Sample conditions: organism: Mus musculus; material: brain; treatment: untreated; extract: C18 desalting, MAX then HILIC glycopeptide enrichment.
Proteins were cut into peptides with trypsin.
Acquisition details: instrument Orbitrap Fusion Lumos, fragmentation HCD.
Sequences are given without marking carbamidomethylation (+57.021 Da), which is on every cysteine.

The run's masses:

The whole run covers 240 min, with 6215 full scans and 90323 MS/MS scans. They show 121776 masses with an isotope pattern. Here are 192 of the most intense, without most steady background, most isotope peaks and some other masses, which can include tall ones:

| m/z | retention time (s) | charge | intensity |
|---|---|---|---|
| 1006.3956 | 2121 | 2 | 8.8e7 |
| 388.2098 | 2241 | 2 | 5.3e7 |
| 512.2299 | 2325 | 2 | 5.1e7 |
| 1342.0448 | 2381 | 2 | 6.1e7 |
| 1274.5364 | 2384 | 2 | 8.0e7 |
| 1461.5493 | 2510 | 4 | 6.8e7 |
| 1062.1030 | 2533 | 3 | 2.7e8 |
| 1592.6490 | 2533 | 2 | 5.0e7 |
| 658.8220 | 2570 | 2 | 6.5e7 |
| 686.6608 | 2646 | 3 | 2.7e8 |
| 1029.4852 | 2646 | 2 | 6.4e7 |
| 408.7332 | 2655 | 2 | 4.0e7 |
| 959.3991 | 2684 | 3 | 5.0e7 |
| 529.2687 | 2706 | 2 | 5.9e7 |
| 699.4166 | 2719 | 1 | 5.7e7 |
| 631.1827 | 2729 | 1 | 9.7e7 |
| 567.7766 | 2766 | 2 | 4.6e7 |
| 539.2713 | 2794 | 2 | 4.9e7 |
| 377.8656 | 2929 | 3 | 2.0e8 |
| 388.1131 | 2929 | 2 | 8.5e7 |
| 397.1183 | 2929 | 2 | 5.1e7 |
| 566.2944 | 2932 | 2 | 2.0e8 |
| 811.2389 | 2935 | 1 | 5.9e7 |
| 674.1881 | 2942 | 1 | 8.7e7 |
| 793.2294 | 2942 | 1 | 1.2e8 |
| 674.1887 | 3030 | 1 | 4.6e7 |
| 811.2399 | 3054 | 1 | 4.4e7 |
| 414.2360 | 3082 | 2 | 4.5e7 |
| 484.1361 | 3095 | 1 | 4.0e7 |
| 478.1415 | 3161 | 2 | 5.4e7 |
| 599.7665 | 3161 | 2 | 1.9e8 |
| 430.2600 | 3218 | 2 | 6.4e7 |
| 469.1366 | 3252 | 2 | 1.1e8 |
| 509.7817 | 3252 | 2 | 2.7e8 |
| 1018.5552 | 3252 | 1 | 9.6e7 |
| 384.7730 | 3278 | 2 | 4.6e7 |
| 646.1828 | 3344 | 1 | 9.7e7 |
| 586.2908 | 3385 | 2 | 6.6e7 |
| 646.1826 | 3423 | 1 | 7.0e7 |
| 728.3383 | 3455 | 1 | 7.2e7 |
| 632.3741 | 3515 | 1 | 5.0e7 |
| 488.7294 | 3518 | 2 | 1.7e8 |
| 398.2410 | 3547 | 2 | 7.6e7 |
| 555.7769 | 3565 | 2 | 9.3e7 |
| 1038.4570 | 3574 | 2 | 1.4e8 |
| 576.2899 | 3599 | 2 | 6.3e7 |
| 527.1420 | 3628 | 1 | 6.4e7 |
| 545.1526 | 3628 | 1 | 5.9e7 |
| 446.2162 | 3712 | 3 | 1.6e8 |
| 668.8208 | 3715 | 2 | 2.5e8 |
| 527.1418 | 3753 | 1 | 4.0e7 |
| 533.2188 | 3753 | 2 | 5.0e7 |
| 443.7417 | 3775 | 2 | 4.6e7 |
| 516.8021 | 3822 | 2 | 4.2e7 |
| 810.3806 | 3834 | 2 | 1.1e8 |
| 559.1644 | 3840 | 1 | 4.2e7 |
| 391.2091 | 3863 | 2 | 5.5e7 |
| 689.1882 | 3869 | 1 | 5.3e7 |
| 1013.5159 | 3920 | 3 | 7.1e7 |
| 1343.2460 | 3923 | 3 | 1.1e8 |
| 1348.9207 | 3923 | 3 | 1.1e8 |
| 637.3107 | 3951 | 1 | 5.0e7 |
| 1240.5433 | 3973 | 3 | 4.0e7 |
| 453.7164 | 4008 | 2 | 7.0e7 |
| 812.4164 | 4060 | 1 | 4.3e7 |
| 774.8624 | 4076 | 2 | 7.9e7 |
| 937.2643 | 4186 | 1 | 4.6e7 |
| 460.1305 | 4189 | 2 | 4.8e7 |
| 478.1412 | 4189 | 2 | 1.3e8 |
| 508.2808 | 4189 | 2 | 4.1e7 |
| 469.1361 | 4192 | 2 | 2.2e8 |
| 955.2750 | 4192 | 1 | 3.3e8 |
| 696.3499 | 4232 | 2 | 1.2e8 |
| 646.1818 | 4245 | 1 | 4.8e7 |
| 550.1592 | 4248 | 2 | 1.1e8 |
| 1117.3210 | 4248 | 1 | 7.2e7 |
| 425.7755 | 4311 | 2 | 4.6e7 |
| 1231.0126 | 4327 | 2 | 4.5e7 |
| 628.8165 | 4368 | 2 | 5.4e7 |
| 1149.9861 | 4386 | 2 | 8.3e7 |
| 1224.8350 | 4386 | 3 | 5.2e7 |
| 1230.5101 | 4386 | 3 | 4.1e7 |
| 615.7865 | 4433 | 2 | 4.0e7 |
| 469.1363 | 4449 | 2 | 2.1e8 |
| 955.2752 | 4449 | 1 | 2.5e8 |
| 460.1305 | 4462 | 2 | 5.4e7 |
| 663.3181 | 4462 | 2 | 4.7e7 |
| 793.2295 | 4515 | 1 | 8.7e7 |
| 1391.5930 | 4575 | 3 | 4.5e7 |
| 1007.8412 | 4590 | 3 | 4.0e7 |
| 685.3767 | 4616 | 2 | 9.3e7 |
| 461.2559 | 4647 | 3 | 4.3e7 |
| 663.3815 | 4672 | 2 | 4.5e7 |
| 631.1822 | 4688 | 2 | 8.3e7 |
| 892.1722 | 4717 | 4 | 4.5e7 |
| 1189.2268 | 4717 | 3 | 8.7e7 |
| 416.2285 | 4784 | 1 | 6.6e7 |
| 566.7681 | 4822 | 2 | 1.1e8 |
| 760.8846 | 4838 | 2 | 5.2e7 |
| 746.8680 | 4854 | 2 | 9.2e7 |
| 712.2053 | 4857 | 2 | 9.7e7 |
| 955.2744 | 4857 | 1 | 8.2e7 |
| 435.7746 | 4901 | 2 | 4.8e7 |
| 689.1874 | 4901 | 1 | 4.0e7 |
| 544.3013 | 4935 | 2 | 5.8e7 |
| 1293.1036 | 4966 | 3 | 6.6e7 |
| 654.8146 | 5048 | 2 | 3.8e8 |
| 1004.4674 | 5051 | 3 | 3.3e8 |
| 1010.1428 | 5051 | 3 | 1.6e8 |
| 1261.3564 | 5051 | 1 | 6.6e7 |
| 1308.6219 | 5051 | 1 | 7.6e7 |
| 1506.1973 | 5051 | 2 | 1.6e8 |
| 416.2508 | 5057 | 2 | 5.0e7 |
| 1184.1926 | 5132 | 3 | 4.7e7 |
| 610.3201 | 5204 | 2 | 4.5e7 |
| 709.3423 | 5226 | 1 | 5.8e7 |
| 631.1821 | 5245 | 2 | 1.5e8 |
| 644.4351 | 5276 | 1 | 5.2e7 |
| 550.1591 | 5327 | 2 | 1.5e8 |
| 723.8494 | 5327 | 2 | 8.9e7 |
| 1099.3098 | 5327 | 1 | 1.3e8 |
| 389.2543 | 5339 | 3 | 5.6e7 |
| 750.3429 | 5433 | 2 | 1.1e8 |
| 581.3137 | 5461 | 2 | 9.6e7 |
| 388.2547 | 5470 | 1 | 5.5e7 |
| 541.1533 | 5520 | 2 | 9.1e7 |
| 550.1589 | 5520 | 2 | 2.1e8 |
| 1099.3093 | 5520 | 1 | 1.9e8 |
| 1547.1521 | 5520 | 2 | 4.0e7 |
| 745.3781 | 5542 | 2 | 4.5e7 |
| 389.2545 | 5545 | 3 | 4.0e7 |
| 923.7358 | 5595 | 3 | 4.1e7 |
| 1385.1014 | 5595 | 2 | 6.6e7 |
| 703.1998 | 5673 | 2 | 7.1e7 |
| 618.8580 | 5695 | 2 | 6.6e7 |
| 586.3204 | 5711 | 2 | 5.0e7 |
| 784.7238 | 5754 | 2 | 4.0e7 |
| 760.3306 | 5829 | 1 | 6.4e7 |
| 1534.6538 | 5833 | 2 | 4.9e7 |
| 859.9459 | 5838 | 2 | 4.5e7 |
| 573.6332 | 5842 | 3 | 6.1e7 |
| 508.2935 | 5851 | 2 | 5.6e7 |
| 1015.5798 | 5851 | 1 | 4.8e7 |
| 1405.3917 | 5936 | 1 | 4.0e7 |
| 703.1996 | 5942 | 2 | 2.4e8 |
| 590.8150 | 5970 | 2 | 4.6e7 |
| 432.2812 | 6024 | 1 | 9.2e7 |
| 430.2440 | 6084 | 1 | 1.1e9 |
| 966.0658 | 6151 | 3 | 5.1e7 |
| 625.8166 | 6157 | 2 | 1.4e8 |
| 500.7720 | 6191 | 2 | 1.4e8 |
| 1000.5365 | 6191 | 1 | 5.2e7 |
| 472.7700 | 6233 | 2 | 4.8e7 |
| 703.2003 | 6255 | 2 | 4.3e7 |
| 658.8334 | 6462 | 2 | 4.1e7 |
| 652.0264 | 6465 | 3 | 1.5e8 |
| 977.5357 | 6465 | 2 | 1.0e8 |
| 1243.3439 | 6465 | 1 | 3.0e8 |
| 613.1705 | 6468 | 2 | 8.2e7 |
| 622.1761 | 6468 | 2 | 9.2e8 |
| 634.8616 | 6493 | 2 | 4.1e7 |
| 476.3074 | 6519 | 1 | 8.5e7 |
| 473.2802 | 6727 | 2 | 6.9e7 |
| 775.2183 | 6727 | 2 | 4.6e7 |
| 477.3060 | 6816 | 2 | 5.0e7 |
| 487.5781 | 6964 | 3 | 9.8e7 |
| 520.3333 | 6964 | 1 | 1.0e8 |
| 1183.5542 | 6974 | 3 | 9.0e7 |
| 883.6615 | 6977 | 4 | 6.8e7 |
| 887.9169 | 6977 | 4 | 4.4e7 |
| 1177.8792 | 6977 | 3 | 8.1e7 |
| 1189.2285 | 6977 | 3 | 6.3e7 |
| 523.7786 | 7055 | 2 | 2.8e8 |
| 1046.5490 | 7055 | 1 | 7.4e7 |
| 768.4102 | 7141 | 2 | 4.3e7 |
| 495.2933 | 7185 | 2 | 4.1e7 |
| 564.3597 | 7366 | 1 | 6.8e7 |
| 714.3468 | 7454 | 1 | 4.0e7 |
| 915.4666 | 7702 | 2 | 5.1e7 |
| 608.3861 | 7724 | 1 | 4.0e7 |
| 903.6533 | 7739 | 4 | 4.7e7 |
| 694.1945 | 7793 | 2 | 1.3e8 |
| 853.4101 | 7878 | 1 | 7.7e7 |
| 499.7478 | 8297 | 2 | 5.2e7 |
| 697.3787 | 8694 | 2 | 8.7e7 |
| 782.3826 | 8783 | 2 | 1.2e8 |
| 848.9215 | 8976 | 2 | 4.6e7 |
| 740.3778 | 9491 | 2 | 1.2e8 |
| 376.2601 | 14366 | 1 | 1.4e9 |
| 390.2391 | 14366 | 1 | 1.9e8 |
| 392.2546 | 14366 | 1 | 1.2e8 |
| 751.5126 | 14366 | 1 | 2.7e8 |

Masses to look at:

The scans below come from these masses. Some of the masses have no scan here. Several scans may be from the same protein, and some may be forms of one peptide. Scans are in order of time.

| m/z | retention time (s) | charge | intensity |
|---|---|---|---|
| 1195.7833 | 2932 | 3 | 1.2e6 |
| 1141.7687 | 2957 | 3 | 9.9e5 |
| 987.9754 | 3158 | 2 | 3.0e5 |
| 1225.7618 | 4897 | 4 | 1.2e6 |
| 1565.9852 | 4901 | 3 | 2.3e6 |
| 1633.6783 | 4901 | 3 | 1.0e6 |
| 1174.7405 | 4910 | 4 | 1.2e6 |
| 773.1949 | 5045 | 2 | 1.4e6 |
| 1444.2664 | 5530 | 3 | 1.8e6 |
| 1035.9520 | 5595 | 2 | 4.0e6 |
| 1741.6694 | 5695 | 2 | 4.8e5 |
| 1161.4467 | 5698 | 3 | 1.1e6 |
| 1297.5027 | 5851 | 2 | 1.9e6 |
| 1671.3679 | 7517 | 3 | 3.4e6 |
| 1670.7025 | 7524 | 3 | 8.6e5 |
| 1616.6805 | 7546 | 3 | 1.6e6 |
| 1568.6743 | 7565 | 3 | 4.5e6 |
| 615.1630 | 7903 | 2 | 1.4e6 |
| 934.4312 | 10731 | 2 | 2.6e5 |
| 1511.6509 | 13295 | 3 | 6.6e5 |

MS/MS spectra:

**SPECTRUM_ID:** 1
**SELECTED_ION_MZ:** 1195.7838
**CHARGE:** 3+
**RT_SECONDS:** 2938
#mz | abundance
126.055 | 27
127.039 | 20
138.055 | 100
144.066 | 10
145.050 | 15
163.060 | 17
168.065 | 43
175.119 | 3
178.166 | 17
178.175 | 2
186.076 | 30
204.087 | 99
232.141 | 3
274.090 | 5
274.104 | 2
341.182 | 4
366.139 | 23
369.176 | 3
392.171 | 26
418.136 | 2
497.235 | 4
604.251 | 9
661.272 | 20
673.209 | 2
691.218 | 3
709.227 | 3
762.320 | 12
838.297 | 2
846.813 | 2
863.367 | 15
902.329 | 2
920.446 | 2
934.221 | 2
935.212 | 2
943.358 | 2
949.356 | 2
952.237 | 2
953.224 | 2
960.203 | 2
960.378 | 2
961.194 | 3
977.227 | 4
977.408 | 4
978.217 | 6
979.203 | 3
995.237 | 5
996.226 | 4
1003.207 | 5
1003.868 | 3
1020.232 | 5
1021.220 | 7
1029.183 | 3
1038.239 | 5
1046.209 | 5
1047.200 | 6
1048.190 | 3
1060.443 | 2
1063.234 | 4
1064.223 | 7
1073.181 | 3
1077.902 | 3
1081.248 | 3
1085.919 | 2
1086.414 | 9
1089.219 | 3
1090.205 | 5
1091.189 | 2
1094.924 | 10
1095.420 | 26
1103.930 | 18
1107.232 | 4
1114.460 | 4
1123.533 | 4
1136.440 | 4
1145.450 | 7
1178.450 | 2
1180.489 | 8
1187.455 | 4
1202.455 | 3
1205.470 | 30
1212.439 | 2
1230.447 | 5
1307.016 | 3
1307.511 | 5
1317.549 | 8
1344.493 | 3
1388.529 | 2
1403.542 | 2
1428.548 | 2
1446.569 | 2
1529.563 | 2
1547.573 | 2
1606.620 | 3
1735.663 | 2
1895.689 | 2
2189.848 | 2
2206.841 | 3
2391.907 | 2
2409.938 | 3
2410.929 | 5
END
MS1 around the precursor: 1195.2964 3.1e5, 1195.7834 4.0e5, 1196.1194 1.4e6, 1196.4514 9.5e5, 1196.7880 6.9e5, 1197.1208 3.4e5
Candidates, best first:
- EGSLQCECEHNTTGPDCGR with an N-glycan of about 1378 Da, composition not settled, fairly high
Protein: Netrin-G2 (Ntng2, Q8R4F1)
Fragment assignments: y1 +R at 175.12, y2 +G at 232.14, y3 +C at 392.17, y5 +PD at 604.25, y6 +G at 661.27, y7 +T at 762.32, y8 +T at 863.37, y9 +N at 977.41, y10 +H at 1114.46, y12 +CE at 1403.54, y14(2+) +CE at 846.81, b3 +EGS at 274.10, b10 at 1230.45, b11 +N at 1344.49, y9-NH3 at 960.38, y14-NH3(2+) at 838.30, y15-NH3(2+) at 902.33, b4-H2O at 369.18, b5-H2O at 497.24, b10-H2O at 1212.44, b13-NH3 at 1529.56, a10 at 1202.46, HexNAc fragment oxonium at 138.06, HexNAc fragment oxonium at 144.07, HexNAc-2H2O oxonium at 168.07, HexNAc-H2O oxonium at 186.08, HexNAc oxonium at 204.09, HexHexNAc oxonium at 366.14, Y0(2+) at 1103.93, Y1(2+) at 1205.47, Y2(2+) at 1307.02, Y0 at 2206.84, Y1 at 2409.94, internal QCE at 418.14, Y2(2+) 13C at 1307.51, Y1 13C at 2410.93

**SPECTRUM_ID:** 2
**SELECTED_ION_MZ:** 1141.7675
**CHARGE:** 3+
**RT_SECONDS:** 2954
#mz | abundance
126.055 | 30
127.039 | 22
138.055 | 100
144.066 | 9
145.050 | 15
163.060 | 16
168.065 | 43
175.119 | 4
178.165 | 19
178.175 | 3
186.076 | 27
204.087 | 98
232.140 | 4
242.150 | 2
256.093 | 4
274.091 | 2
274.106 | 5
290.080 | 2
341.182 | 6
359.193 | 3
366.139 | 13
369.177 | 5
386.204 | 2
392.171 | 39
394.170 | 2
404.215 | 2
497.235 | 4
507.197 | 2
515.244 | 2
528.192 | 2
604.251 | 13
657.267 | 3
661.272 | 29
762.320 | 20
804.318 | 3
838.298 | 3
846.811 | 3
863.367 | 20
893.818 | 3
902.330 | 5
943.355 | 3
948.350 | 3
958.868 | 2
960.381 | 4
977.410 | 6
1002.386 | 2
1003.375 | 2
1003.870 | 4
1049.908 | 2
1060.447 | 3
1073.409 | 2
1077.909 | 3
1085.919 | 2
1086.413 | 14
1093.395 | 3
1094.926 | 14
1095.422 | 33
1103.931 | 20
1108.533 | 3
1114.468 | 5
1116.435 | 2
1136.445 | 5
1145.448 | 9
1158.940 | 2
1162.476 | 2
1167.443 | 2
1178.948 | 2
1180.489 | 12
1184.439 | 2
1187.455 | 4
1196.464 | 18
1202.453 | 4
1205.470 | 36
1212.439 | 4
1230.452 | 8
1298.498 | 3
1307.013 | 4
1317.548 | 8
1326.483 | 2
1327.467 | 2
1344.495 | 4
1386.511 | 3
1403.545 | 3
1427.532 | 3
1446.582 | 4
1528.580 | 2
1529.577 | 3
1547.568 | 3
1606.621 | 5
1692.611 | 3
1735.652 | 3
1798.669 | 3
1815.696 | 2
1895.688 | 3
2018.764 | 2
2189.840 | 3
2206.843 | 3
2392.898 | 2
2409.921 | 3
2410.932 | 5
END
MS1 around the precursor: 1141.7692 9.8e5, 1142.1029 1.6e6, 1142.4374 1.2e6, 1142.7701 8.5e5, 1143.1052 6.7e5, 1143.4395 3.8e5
Candidates, best first:
- EGSLQCECEHN[Glycan:HexNAc2Hex5]TTGPDCGR, fairly high
Protein: Netrin-G2 (Ntng2, Q8R4F1)
Fragment assignments: y1 +R at 175.12, y2 +G at 232.14, y3 +C at 392.17, y4 +D at 507.20, y5 +P at 604.25, y6 +G at 661.27, y7 +T at 762.32, y8 +T at 863.37, y9 +N at 977.41, y10 +H at 1114.47, y12 +CE at 1403.55, y14 +CE at 1692.61, y14(2+) at 846.81, b3 +EGS at 274.11, b5 +LQ at 515.24, b7 +CE at 804.32, b9 +CE at 1093.40, b10 +H at 1230.45, b11 +N at 1344.50, b16 at 1815.70, y9-NH3 at 960.38, y12-NH3 at 1386.51, y14-NH3(2+) at 838.30, y15-NH3(2+) at 902.33, y16-NH3(2+) at 958.87, y17-NH3(2+) at 1002.39, b3-H2O at 256.09, b4-H2O at 369.18, b5-H2O at 497.24, b6-H2O at 657.27, b10-H2O at 1212.44, b11-H2O at 1326.48, b11-NH3 at 1327.47, b12-H2O at 1427.53, b13-H2O at 1528.58, b16-NH3 at 1798.67, a10 at 1202.45, HexNAc fragment oxonium at 138.06, HexNAc fragment oxonium at 144.07, HexNAc-2H2O oxonium at 168.07, HexNAc-H2O oxonium at 186.08, HexNAc oxonium at 204.09, HexHexNAc oxonium at 366.14, Hex2HexNAc oxonium at 528.19, Y0(2+) at 1103.93, Y1(2+) at 1205.47, Y2(2+) at 1307.01, Y0 at 2206.84, Y1 at 2409.92, internal LQ at 242.15, internal CE at 290.08, internal GSLQ at 386.20, b13-H2O 13C at 1529.58, Y1 13C at 2410.93

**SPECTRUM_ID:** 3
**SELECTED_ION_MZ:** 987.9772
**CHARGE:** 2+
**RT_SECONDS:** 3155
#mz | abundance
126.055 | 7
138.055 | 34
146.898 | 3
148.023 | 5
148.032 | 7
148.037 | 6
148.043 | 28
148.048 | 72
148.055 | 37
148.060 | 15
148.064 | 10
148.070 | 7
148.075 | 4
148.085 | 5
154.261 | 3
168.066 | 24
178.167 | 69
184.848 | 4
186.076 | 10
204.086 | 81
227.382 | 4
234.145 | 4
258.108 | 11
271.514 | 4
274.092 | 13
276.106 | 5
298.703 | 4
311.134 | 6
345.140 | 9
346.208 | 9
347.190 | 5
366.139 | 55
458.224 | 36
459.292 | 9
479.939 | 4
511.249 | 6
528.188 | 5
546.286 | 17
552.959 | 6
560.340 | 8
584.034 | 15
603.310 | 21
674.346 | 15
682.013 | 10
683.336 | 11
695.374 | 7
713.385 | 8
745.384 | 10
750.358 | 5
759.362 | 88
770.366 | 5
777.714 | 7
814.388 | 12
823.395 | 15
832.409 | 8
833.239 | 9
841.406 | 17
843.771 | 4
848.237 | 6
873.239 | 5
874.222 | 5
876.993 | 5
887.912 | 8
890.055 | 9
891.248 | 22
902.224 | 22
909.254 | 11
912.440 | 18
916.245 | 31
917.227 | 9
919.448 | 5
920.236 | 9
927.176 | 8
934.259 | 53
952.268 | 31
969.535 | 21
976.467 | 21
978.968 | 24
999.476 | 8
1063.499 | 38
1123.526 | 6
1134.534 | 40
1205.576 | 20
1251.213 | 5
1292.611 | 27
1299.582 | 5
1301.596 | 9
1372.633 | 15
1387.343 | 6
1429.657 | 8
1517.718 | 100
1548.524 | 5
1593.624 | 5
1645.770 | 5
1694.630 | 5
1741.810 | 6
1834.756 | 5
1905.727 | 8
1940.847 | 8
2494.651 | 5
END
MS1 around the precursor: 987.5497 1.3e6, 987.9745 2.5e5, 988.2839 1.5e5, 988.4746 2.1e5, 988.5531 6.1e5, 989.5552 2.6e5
Candidates, best first:
- LSEQPQSAASGSSAAGPSQSK, high
Protein: SWI/SNF-related matrix-associated actin-dependent regulator of chromatin subfamily A-like protein 1 (Smarcal1, Q8BJL0)
Fragment assignments: y2 +SK at 234.15, y5 +PSQ at 546.29, y6 +G at 603.31, y7 +A at 674.35, y8 +A at 745.38, y9 +S at 832.41, y10 +S at 919.45, y11 +G at 976.47, y12 +S at 1063.50, y13 +A at 1134.53, y14 +A at 1205.58, y15 +S at 1292.61, y17 +PQ at 1517.72, y17(2+) at 759.36, y18 +Q at 1645.77, y18(2+) at 823.40, y19(2+) +E at 887.91, b4 at 458.22, b6 +PQ at 683.34, b7 +S at 770.37, b8 +A at 841.41, b9 +A at 912.44, b10 +S at 999.48, b14 at 1301.60, b15 +A at 1372.63, b16 +G at 1429.66, b19 +PSQ at 1741.81, y17-H2O(2+) at 750.36, y18-H2O(2+) at 814.39, precursor-H2O(2+) at 978.97, internal SEQ at 345.14

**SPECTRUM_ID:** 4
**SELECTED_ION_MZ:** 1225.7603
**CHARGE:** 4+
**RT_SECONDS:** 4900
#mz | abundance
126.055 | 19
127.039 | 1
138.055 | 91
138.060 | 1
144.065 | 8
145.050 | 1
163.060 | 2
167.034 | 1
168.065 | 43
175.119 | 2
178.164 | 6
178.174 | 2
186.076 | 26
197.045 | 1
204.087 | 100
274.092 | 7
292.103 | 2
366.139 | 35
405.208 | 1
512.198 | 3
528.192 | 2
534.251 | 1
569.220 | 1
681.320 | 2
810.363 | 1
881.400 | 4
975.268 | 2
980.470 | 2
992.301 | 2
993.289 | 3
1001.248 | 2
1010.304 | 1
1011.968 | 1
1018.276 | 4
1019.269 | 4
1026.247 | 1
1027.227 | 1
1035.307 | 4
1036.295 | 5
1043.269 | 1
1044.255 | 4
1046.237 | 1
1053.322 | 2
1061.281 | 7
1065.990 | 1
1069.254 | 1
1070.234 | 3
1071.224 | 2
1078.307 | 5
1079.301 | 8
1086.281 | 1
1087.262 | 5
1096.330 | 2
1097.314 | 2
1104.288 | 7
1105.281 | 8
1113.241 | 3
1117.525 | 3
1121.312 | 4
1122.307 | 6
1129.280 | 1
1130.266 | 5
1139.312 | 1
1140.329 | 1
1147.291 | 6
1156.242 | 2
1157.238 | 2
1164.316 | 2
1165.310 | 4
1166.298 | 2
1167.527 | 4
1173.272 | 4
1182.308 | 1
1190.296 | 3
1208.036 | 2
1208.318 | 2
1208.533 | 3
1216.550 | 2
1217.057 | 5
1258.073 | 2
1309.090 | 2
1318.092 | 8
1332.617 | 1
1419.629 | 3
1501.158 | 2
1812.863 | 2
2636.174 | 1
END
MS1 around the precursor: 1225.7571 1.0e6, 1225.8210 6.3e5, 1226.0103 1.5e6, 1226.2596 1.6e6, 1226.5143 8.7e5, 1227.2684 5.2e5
Candidates, best first: unknown

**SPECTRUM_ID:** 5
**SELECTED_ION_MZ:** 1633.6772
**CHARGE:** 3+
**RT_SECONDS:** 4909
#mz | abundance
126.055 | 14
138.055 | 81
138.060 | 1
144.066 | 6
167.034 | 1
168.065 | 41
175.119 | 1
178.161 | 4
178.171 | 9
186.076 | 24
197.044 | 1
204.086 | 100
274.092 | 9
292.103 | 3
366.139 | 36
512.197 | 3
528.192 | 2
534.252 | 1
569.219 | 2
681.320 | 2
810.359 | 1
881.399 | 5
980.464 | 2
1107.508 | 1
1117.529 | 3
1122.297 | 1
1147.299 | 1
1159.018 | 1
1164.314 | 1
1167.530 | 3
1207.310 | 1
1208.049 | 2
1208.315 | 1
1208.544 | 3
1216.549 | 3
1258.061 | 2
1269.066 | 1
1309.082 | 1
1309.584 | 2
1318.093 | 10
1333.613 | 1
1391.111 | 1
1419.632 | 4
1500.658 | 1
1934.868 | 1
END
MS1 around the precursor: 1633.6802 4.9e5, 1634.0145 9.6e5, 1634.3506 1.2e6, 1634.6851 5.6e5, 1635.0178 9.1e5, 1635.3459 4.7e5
Candidates, best first: none found

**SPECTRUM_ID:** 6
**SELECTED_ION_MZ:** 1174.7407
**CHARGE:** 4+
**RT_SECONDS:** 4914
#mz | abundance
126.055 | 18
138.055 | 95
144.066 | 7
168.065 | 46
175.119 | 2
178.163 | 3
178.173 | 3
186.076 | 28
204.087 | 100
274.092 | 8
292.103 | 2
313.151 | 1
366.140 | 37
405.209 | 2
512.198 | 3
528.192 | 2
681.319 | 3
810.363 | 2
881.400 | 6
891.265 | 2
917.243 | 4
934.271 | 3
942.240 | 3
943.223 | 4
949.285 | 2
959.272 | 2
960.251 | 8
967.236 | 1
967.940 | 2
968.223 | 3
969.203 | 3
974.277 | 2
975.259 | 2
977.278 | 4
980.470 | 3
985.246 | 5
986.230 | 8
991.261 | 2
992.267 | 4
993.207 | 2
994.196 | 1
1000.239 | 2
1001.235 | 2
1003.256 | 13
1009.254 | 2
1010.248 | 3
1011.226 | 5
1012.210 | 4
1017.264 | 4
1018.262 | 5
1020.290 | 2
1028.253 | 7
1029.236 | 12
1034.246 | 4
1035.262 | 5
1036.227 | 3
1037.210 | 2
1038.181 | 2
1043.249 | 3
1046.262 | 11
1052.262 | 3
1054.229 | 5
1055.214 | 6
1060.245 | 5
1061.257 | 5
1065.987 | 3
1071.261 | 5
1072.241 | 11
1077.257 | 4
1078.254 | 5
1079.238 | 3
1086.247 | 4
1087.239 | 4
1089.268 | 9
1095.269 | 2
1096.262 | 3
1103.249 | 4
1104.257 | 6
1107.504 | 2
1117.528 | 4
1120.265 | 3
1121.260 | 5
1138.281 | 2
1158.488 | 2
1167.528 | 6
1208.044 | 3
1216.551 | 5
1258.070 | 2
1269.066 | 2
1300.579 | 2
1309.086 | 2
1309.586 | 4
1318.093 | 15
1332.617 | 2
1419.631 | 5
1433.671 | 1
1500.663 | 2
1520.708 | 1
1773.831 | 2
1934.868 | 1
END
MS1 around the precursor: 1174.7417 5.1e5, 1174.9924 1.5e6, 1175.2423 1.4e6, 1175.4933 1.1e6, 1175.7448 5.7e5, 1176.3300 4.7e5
Candidates, best first: none found

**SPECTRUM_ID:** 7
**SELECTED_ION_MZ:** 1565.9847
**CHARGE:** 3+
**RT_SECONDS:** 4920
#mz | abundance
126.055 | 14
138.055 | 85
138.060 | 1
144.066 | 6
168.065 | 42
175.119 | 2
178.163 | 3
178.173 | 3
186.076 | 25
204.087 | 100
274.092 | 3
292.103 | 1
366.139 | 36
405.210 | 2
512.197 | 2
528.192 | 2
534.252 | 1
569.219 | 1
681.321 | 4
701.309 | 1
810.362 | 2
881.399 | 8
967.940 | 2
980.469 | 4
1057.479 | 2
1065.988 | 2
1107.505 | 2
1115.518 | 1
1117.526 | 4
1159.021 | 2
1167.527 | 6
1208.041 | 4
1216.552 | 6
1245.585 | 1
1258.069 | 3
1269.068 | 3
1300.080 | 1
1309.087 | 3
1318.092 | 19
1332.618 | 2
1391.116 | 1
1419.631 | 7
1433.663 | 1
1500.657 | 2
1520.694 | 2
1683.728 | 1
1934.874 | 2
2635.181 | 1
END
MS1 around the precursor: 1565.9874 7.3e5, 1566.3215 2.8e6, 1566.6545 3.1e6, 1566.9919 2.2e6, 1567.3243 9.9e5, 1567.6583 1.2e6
Candidates, best first: no confident match

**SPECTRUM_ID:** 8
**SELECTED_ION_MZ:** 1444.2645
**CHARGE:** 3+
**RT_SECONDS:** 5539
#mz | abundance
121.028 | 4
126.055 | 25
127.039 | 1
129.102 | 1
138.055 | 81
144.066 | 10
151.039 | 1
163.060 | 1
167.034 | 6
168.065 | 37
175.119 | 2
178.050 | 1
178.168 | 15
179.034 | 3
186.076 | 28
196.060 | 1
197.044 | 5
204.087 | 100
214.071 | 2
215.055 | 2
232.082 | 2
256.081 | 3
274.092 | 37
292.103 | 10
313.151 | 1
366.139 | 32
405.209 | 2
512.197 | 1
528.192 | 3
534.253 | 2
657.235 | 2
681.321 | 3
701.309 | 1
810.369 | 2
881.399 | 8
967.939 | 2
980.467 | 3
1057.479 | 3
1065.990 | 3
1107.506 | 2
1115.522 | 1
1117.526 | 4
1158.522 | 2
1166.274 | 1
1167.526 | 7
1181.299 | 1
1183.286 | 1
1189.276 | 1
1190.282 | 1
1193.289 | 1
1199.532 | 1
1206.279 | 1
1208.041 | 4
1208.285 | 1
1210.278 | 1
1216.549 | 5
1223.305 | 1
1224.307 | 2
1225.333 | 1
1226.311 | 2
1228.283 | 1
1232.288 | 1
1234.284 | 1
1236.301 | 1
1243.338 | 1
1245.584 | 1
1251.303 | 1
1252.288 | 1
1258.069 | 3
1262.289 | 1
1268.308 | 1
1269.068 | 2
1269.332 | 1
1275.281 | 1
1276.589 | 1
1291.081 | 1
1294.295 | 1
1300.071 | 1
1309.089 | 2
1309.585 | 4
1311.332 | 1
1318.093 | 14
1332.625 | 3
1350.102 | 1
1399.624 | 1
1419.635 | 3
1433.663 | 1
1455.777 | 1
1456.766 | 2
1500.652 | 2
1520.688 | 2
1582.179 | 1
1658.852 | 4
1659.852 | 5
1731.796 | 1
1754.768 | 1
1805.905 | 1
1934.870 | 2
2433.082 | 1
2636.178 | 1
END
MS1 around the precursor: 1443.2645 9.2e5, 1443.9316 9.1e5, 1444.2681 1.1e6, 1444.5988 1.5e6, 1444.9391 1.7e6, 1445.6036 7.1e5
Candidates, best first: no peptide assigned

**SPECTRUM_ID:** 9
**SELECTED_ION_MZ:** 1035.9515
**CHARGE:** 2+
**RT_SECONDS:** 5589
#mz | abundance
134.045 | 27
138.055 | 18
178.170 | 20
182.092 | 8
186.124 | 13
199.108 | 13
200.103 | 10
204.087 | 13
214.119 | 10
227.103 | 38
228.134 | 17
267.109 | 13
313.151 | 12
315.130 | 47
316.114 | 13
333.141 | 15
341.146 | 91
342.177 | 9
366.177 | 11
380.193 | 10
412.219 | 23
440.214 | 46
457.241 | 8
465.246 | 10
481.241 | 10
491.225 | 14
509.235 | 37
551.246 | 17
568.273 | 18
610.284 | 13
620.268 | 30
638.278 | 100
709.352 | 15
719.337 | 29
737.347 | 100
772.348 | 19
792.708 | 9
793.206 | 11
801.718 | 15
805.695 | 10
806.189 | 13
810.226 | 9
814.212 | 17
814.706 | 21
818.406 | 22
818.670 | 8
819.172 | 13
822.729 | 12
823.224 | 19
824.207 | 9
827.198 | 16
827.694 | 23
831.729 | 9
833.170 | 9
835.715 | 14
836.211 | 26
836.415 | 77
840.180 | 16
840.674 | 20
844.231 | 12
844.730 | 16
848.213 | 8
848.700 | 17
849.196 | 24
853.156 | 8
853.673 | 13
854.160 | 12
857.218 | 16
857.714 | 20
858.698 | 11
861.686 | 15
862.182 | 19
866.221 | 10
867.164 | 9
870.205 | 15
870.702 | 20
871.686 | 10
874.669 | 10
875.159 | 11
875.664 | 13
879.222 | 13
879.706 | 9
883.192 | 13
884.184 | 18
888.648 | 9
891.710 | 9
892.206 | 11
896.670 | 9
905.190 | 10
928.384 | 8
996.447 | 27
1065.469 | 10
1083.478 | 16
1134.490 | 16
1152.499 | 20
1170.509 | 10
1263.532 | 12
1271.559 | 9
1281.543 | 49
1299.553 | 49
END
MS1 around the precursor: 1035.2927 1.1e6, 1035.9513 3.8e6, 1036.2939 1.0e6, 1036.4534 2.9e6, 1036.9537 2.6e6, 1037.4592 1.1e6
Candidates, best first:
- EEIHEVVCSSEPENVQAD, high
Protein: Receptor-type tyrosine-protein phosphatase zeta (Ptprz1, B9EKR1)
Fragment assignments: y1 +D at 134.05, y3 +QA at 333.14, y7 at 772.35, b4 at 509.24, b5 +E at 638.28, b6 +V at 737.35, b7 +V at 836.42, b8 +C at 996.45, b9 +S at 1083.48, b10 +S at 1170.51, b11 +E at 1299.55, y3-H2O at 315.13, y3-NH3 at 316.11, b4-H2O at 491.23, b5-H2O at 620.27, b6-H2O at 719.34, b7-H2O at 818.41, b9-H2O at 1065.47, b10-H2O at 1152.50, b11-H2O at 1281.54, a4 at 481.24, a5 at 610.28, a6 at 709.35, a11 at 1271.56, internal PEN at 341.15, internal NVQ at 342.18, internal HEV at 366.18, internal EIH at 380.19, internal PENV at 440.21, internal HEVV at 465.25, internal PENVQ at 568.27

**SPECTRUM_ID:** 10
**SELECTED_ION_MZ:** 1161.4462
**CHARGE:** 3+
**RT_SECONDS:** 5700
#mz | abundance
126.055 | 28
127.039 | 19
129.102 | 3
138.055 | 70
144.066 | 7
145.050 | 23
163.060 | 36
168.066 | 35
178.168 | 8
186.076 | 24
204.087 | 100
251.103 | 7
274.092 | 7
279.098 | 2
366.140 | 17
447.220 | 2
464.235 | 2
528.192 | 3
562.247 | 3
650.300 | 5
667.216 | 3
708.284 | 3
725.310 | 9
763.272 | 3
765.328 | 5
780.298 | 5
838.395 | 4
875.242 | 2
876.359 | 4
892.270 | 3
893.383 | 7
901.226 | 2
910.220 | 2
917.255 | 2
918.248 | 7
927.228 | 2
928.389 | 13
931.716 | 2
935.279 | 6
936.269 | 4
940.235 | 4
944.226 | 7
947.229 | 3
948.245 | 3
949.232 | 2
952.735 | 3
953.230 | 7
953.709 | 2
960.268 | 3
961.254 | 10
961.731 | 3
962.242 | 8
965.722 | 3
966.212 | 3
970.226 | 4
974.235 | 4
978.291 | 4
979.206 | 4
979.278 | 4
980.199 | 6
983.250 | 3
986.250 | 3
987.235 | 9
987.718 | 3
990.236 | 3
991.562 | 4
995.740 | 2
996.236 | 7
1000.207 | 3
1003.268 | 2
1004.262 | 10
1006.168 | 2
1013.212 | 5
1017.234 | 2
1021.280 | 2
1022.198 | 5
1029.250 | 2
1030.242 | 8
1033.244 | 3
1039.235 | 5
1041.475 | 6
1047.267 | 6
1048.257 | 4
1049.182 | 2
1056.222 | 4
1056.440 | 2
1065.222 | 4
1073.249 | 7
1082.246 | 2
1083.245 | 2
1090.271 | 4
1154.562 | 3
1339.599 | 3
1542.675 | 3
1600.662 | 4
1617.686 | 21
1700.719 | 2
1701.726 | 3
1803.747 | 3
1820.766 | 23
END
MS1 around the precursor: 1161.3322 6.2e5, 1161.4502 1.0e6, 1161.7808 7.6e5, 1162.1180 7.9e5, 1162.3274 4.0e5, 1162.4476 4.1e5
Candidates, best first:
- DYGGNCLIYDADN[Glycan:HexNAc2Hex9]K, fairly high
Protein: Phosphatidylserine synthase 2 (Ptdss2, Q9Z1X2)
Fragment assignments: y4 at 447.22, y5 +D at 562.25, y6 +Y at 725.31, y7 +I at 838.40, y12 at 1339.60, b2 +DY at 279.10, b6 at 667.22, b7 +L at 780.30, b8 +I at 893.38, b9 +Y at 1056.44, y1-H2O at 129.10, y6-NH3 at 708.28, b7-NH3 at 763.27, b8-NH3 at 876.36, a2 at 251.10, HexNAc fragment oxonium at 138.06, HexNAc fragment oxonium at 144.07, HexNAc-2H2O oxonium at 168.07, HexNAc-H2O oxonium at 186.08, HexNAc oxonium at 204.09, HexHexNAc oxonium at 366.14, Hex2HexNAc oxonium at 528.19, Y0 at 1617.69, Y1 at 1820.77

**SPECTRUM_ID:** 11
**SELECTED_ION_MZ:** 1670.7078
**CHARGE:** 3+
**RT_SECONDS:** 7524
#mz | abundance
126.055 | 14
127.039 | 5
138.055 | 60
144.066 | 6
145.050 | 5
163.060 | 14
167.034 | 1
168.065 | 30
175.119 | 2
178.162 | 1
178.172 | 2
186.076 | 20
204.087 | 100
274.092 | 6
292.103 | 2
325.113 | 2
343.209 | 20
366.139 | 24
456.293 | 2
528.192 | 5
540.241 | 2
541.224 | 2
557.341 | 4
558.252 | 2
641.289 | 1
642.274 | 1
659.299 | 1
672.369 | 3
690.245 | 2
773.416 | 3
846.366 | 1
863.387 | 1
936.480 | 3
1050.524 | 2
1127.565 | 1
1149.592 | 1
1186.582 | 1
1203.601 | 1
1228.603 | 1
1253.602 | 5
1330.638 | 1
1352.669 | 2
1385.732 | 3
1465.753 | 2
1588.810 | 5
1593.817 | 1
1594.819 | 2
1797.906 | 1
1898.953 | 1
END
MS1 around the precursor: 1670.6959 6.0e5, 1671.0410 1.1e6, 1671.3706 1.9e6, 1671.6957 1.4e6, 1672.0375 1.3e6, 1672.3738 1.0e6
Candidates, best first: none found

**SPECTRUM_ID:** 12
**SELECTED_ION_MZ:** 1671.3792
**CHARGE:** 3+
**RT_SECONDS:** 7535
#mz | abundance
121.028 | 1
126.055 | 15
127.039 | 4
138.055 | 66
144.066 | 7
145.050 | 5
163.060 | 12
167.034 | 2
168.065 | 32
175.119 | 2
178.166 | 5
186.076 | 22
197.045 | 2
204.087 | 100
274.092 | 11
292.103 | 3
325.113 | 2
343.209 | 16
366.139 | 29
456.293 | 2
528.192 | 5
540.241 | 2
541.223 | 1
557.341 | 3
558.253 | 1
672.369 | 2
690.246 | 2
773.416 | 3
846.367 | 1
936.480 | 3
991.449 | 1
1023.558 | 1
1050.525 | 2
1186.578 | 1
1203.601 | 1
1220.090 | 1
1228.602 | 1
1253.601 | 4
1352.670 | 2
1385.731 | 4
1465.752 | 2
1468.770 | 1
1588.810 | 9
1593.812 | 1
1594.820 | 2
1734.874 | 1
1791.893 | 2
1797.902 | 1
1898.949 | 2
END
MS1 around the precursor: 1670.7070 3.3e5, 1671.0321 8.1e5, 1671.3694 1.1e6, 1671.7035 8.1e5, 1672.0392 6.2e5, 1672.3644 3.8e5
Candidates, best first: not identified

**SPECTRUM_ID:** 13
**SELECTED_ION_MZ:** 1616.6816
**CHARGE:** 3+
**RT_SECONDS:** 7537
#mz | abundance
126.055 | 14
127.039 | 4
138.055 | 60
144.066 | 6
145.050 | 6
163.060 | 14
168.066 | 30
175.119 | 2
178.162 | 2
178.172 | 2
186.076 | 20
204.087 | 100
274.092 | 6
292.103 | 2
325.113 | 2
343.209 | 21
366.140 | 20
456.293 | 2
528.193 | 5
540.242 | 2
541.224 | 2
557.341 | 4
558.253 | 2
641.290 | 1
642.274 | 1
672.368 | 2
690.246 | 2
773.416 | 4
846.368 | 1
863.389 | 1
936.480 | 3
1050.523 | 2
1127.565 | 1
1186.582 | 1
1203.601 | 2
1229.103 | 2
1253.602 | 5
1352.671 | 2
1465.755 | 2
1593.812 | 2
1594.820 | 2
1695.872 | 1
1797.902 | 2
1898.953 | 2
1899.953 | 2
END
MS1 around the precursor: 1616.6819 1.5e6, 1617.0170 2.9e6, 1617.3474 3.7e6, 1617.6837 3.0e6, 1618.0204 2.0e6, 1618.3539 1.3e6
Candidates, best first: unknown

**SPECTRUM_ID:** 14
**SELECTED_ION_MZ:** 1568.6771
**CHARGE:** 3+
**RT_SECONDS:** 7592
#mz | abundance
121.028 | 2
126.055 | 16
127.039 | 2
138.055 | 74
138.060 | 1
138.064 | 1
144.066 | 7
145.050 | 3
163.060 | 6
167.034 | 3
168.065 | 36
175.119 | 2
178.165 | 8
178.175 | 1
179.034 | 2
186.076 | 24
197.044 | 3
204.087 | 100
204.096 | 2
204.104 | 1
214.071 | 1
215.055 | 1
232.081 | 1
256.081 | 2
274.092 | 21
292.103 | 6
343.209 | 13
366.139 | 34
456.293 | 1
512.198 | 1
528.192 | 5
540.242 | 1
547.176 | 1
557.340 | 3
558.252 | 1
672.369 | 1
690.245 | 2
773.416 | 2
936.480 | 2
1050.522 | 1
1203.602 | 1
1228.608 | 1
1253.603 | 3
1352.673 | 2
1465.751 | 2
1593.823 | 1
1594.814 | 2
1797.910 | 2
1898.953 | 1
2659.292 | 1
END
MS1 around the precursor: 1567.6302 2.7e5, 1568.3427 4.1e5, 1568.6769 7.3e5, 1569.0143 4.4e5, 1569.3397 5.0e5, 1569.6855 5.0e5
Candidates, best first:
- ESGANVTGFQLVNYTDTIPAR, glycosylated (about 2450 Da of glycan, composition uncertain), taking the precursor as the M+1 isotope peak, fairly high
Protein: Glutamate receptor 1 (Gria1, P23818)
Fragment assignments: y1 +R at 175.12, y3 +PA at 343.21, y4 +I at 456.29, y5 +T at 557.34, y6 +D at 672.37, y7 +T at 773.42, y8 +Y at 936.48, y9 +N at 1050.52, y14 at 1594.81, b6 at 558.25, b12 at 1203.60, b6-H2O at 540.24, HexNAc fragment oxonium at 138.06, HexNAc fragment oxonium at 144.07, HexNAc-2H2O oxonium at 168.07, HexNAc-H2O oxonium at 186.08, HexNAc oxonium at 204.09, NeuAc-H2O oxonium at 274.09, NeuAc oxonium at 292.10, HexHexNAc oxonium at 366.14, HexHexNAcFuc oxonium at 512.20, Hex2HexNAc oxonium at 528.19, Y1(2+) at 1228.61, Y2 at 2659.29

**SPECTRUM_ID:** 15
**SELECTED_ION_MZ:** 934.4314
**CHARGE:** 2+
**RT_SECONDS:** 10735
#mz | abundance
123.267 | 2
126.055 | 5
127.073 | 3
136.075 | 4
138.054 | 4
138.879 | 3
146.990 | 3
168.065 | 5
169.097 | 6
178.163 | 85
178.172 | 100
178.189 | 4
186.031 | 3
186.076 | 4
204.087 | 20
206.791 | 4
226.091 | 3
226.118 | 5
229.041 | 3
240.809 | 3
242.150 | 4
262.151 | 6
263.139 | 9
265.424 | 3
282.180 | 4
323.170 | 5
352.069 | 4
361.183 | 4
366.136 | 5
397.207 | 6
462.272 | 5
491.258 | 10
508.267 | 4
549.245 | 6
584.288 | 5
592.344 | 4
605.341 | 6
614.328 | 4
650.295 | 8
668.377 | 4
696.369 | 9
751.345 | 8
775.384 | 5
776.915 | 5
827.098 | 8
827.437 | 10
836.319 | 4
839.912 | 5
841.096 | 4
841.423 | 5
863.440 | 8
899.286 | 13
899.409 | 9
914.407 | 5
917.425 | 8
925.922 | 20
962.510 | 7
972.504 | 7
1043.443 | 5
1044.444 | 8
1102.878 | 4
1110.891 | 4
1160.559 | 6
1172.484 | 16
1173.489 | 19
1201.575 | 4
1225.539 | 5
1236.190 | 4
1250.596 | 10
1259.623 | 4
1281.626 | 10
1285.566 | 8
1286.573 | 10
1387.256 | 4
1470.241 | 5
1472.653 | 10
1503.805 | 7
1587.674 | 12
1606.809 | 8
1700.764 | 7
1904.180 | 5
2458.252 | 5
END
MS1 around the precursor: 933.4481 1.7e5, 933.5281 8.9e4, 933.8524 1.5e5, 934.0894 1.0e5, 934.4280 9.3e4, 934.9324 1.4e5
Candidates, best first:
- APIDWIEEYTTGMADR, high
Protein: Alpha-1,3/1,6-mannosyltransferase ALG2 (Alg2, Q9DBE8)
Fragment assignments: y3 +ADR at 361.18, y5 +GM at 549.25, y6 +T at 650.30, y7 +T at 751.35, y8 +Y at 914.41, y9 +E at 1043.44, y10 +E at 1172.48, y11 +I at 1285.57, b2 +AP at 169.10, b3 +I at 282.18, b4 +D at 397.21, b6 +WI at 696.37, a6 at 668.38, precursor-NH3(2+) at 925.92, Y immonium at 136.08, y10 13C at 1173.49, y11 13C at 1286.57

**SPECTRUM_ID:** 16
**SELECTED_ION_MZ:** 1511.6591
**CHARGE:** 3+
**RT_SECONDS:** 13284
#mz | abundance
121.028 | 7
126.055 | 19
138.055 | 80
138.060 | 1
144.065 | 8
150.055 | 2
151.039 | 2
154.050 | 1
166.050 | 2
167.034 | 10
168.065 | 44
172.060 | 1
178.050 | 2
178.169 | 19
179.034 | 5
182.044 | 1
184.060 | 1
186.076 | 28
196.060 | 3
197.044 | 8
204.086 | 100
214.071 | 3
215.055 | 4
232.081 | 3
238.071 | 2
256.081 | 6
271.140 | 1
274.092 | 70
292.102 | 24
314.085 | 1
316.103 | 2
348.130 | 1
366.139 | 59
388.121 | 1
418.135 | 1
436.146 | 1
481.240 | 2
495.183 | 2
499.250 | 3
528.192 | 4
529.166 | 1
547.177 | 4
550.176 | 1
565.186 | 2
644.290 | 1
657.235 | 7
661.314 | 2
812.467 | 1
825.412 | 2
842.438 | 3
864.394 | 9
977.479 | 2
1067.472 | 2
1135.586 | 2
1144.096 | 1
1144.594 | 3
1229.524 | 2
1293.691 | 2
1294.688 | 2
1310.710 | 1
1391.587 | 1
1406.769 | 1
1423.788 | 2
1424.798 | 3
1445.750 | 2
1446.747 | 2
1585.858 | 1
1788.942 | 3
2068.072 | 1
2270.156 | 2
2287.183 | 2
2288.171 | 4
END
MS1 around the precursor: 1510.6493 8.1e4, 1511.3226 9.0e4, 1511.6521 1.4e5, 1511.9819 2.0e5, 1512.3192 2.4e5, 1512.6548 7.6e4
Candidates, best first: no confident match

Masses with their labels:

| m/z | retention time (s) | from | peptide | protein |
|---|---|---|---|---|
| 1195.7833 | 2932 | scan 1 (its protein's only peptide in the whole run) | EGSLQCECEHNTTGPDCGR, glycosylated (about 1378 Da of glycan, composition uncertain) | Ntng2 (rests on one peptide) |
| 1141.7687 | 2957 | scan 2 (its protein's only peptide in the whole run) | EGSLQCECEHN[Glycan:HexNAc2Hex5]TTGPDCGR | Ntng2 (rests on one peptide) |
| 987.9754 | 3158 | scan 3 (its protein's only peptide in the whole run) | LSEQPQSAASGSSAAGPSQSK | Smarcal1 (rests on one peptide) |
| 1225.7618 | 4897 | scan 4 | unlabelled | - |
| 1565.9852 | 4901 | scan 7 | unlabelled | - |
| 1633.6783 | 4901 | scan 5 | unlabelled | - |
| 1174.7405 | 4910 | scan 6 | unlabelled | - |
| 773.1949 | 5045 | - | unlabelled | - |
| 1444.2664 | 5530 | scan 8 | unlabelled | - |
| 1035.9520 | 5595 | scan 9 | EEIHEVVCSSEPENVQAD | Ptprz1 |
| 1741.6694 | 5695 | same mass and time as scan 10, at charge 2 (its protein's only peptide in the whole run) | DYGGNCLIYDADN[Glycan:HexNAc2Hex9]K | Ptdss2 (rests on one peptide) |
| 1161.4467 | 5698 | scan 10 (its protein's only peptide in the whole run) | DYGGNCLIYDADN[Glycan:HexNAc2Hex9]K | Ptdss2 (rests on one peptide) |
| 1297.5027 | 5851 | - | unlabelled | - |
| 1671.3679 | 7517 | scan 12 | unlabelled | - |
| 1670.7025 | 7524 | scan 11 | unlabelled | - |
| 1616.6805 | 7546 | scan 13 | unlabelled | - |
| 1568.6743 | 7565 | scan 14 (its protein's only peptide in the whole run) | ESGANVTGFQLVNYTDTIPAR plus an N-glycan near 2450 Da; its composition is open, taking the precursor as the M+1 isotope peak | Gria1 (rests on one peptide) |
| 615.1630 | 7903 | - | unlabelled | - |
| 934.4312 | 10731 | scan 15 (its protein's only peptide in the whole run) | APIDWIEEYTTGMADR | Alg2 (rests on one peptide) |
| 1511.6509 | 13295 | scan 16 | unlabelled | - |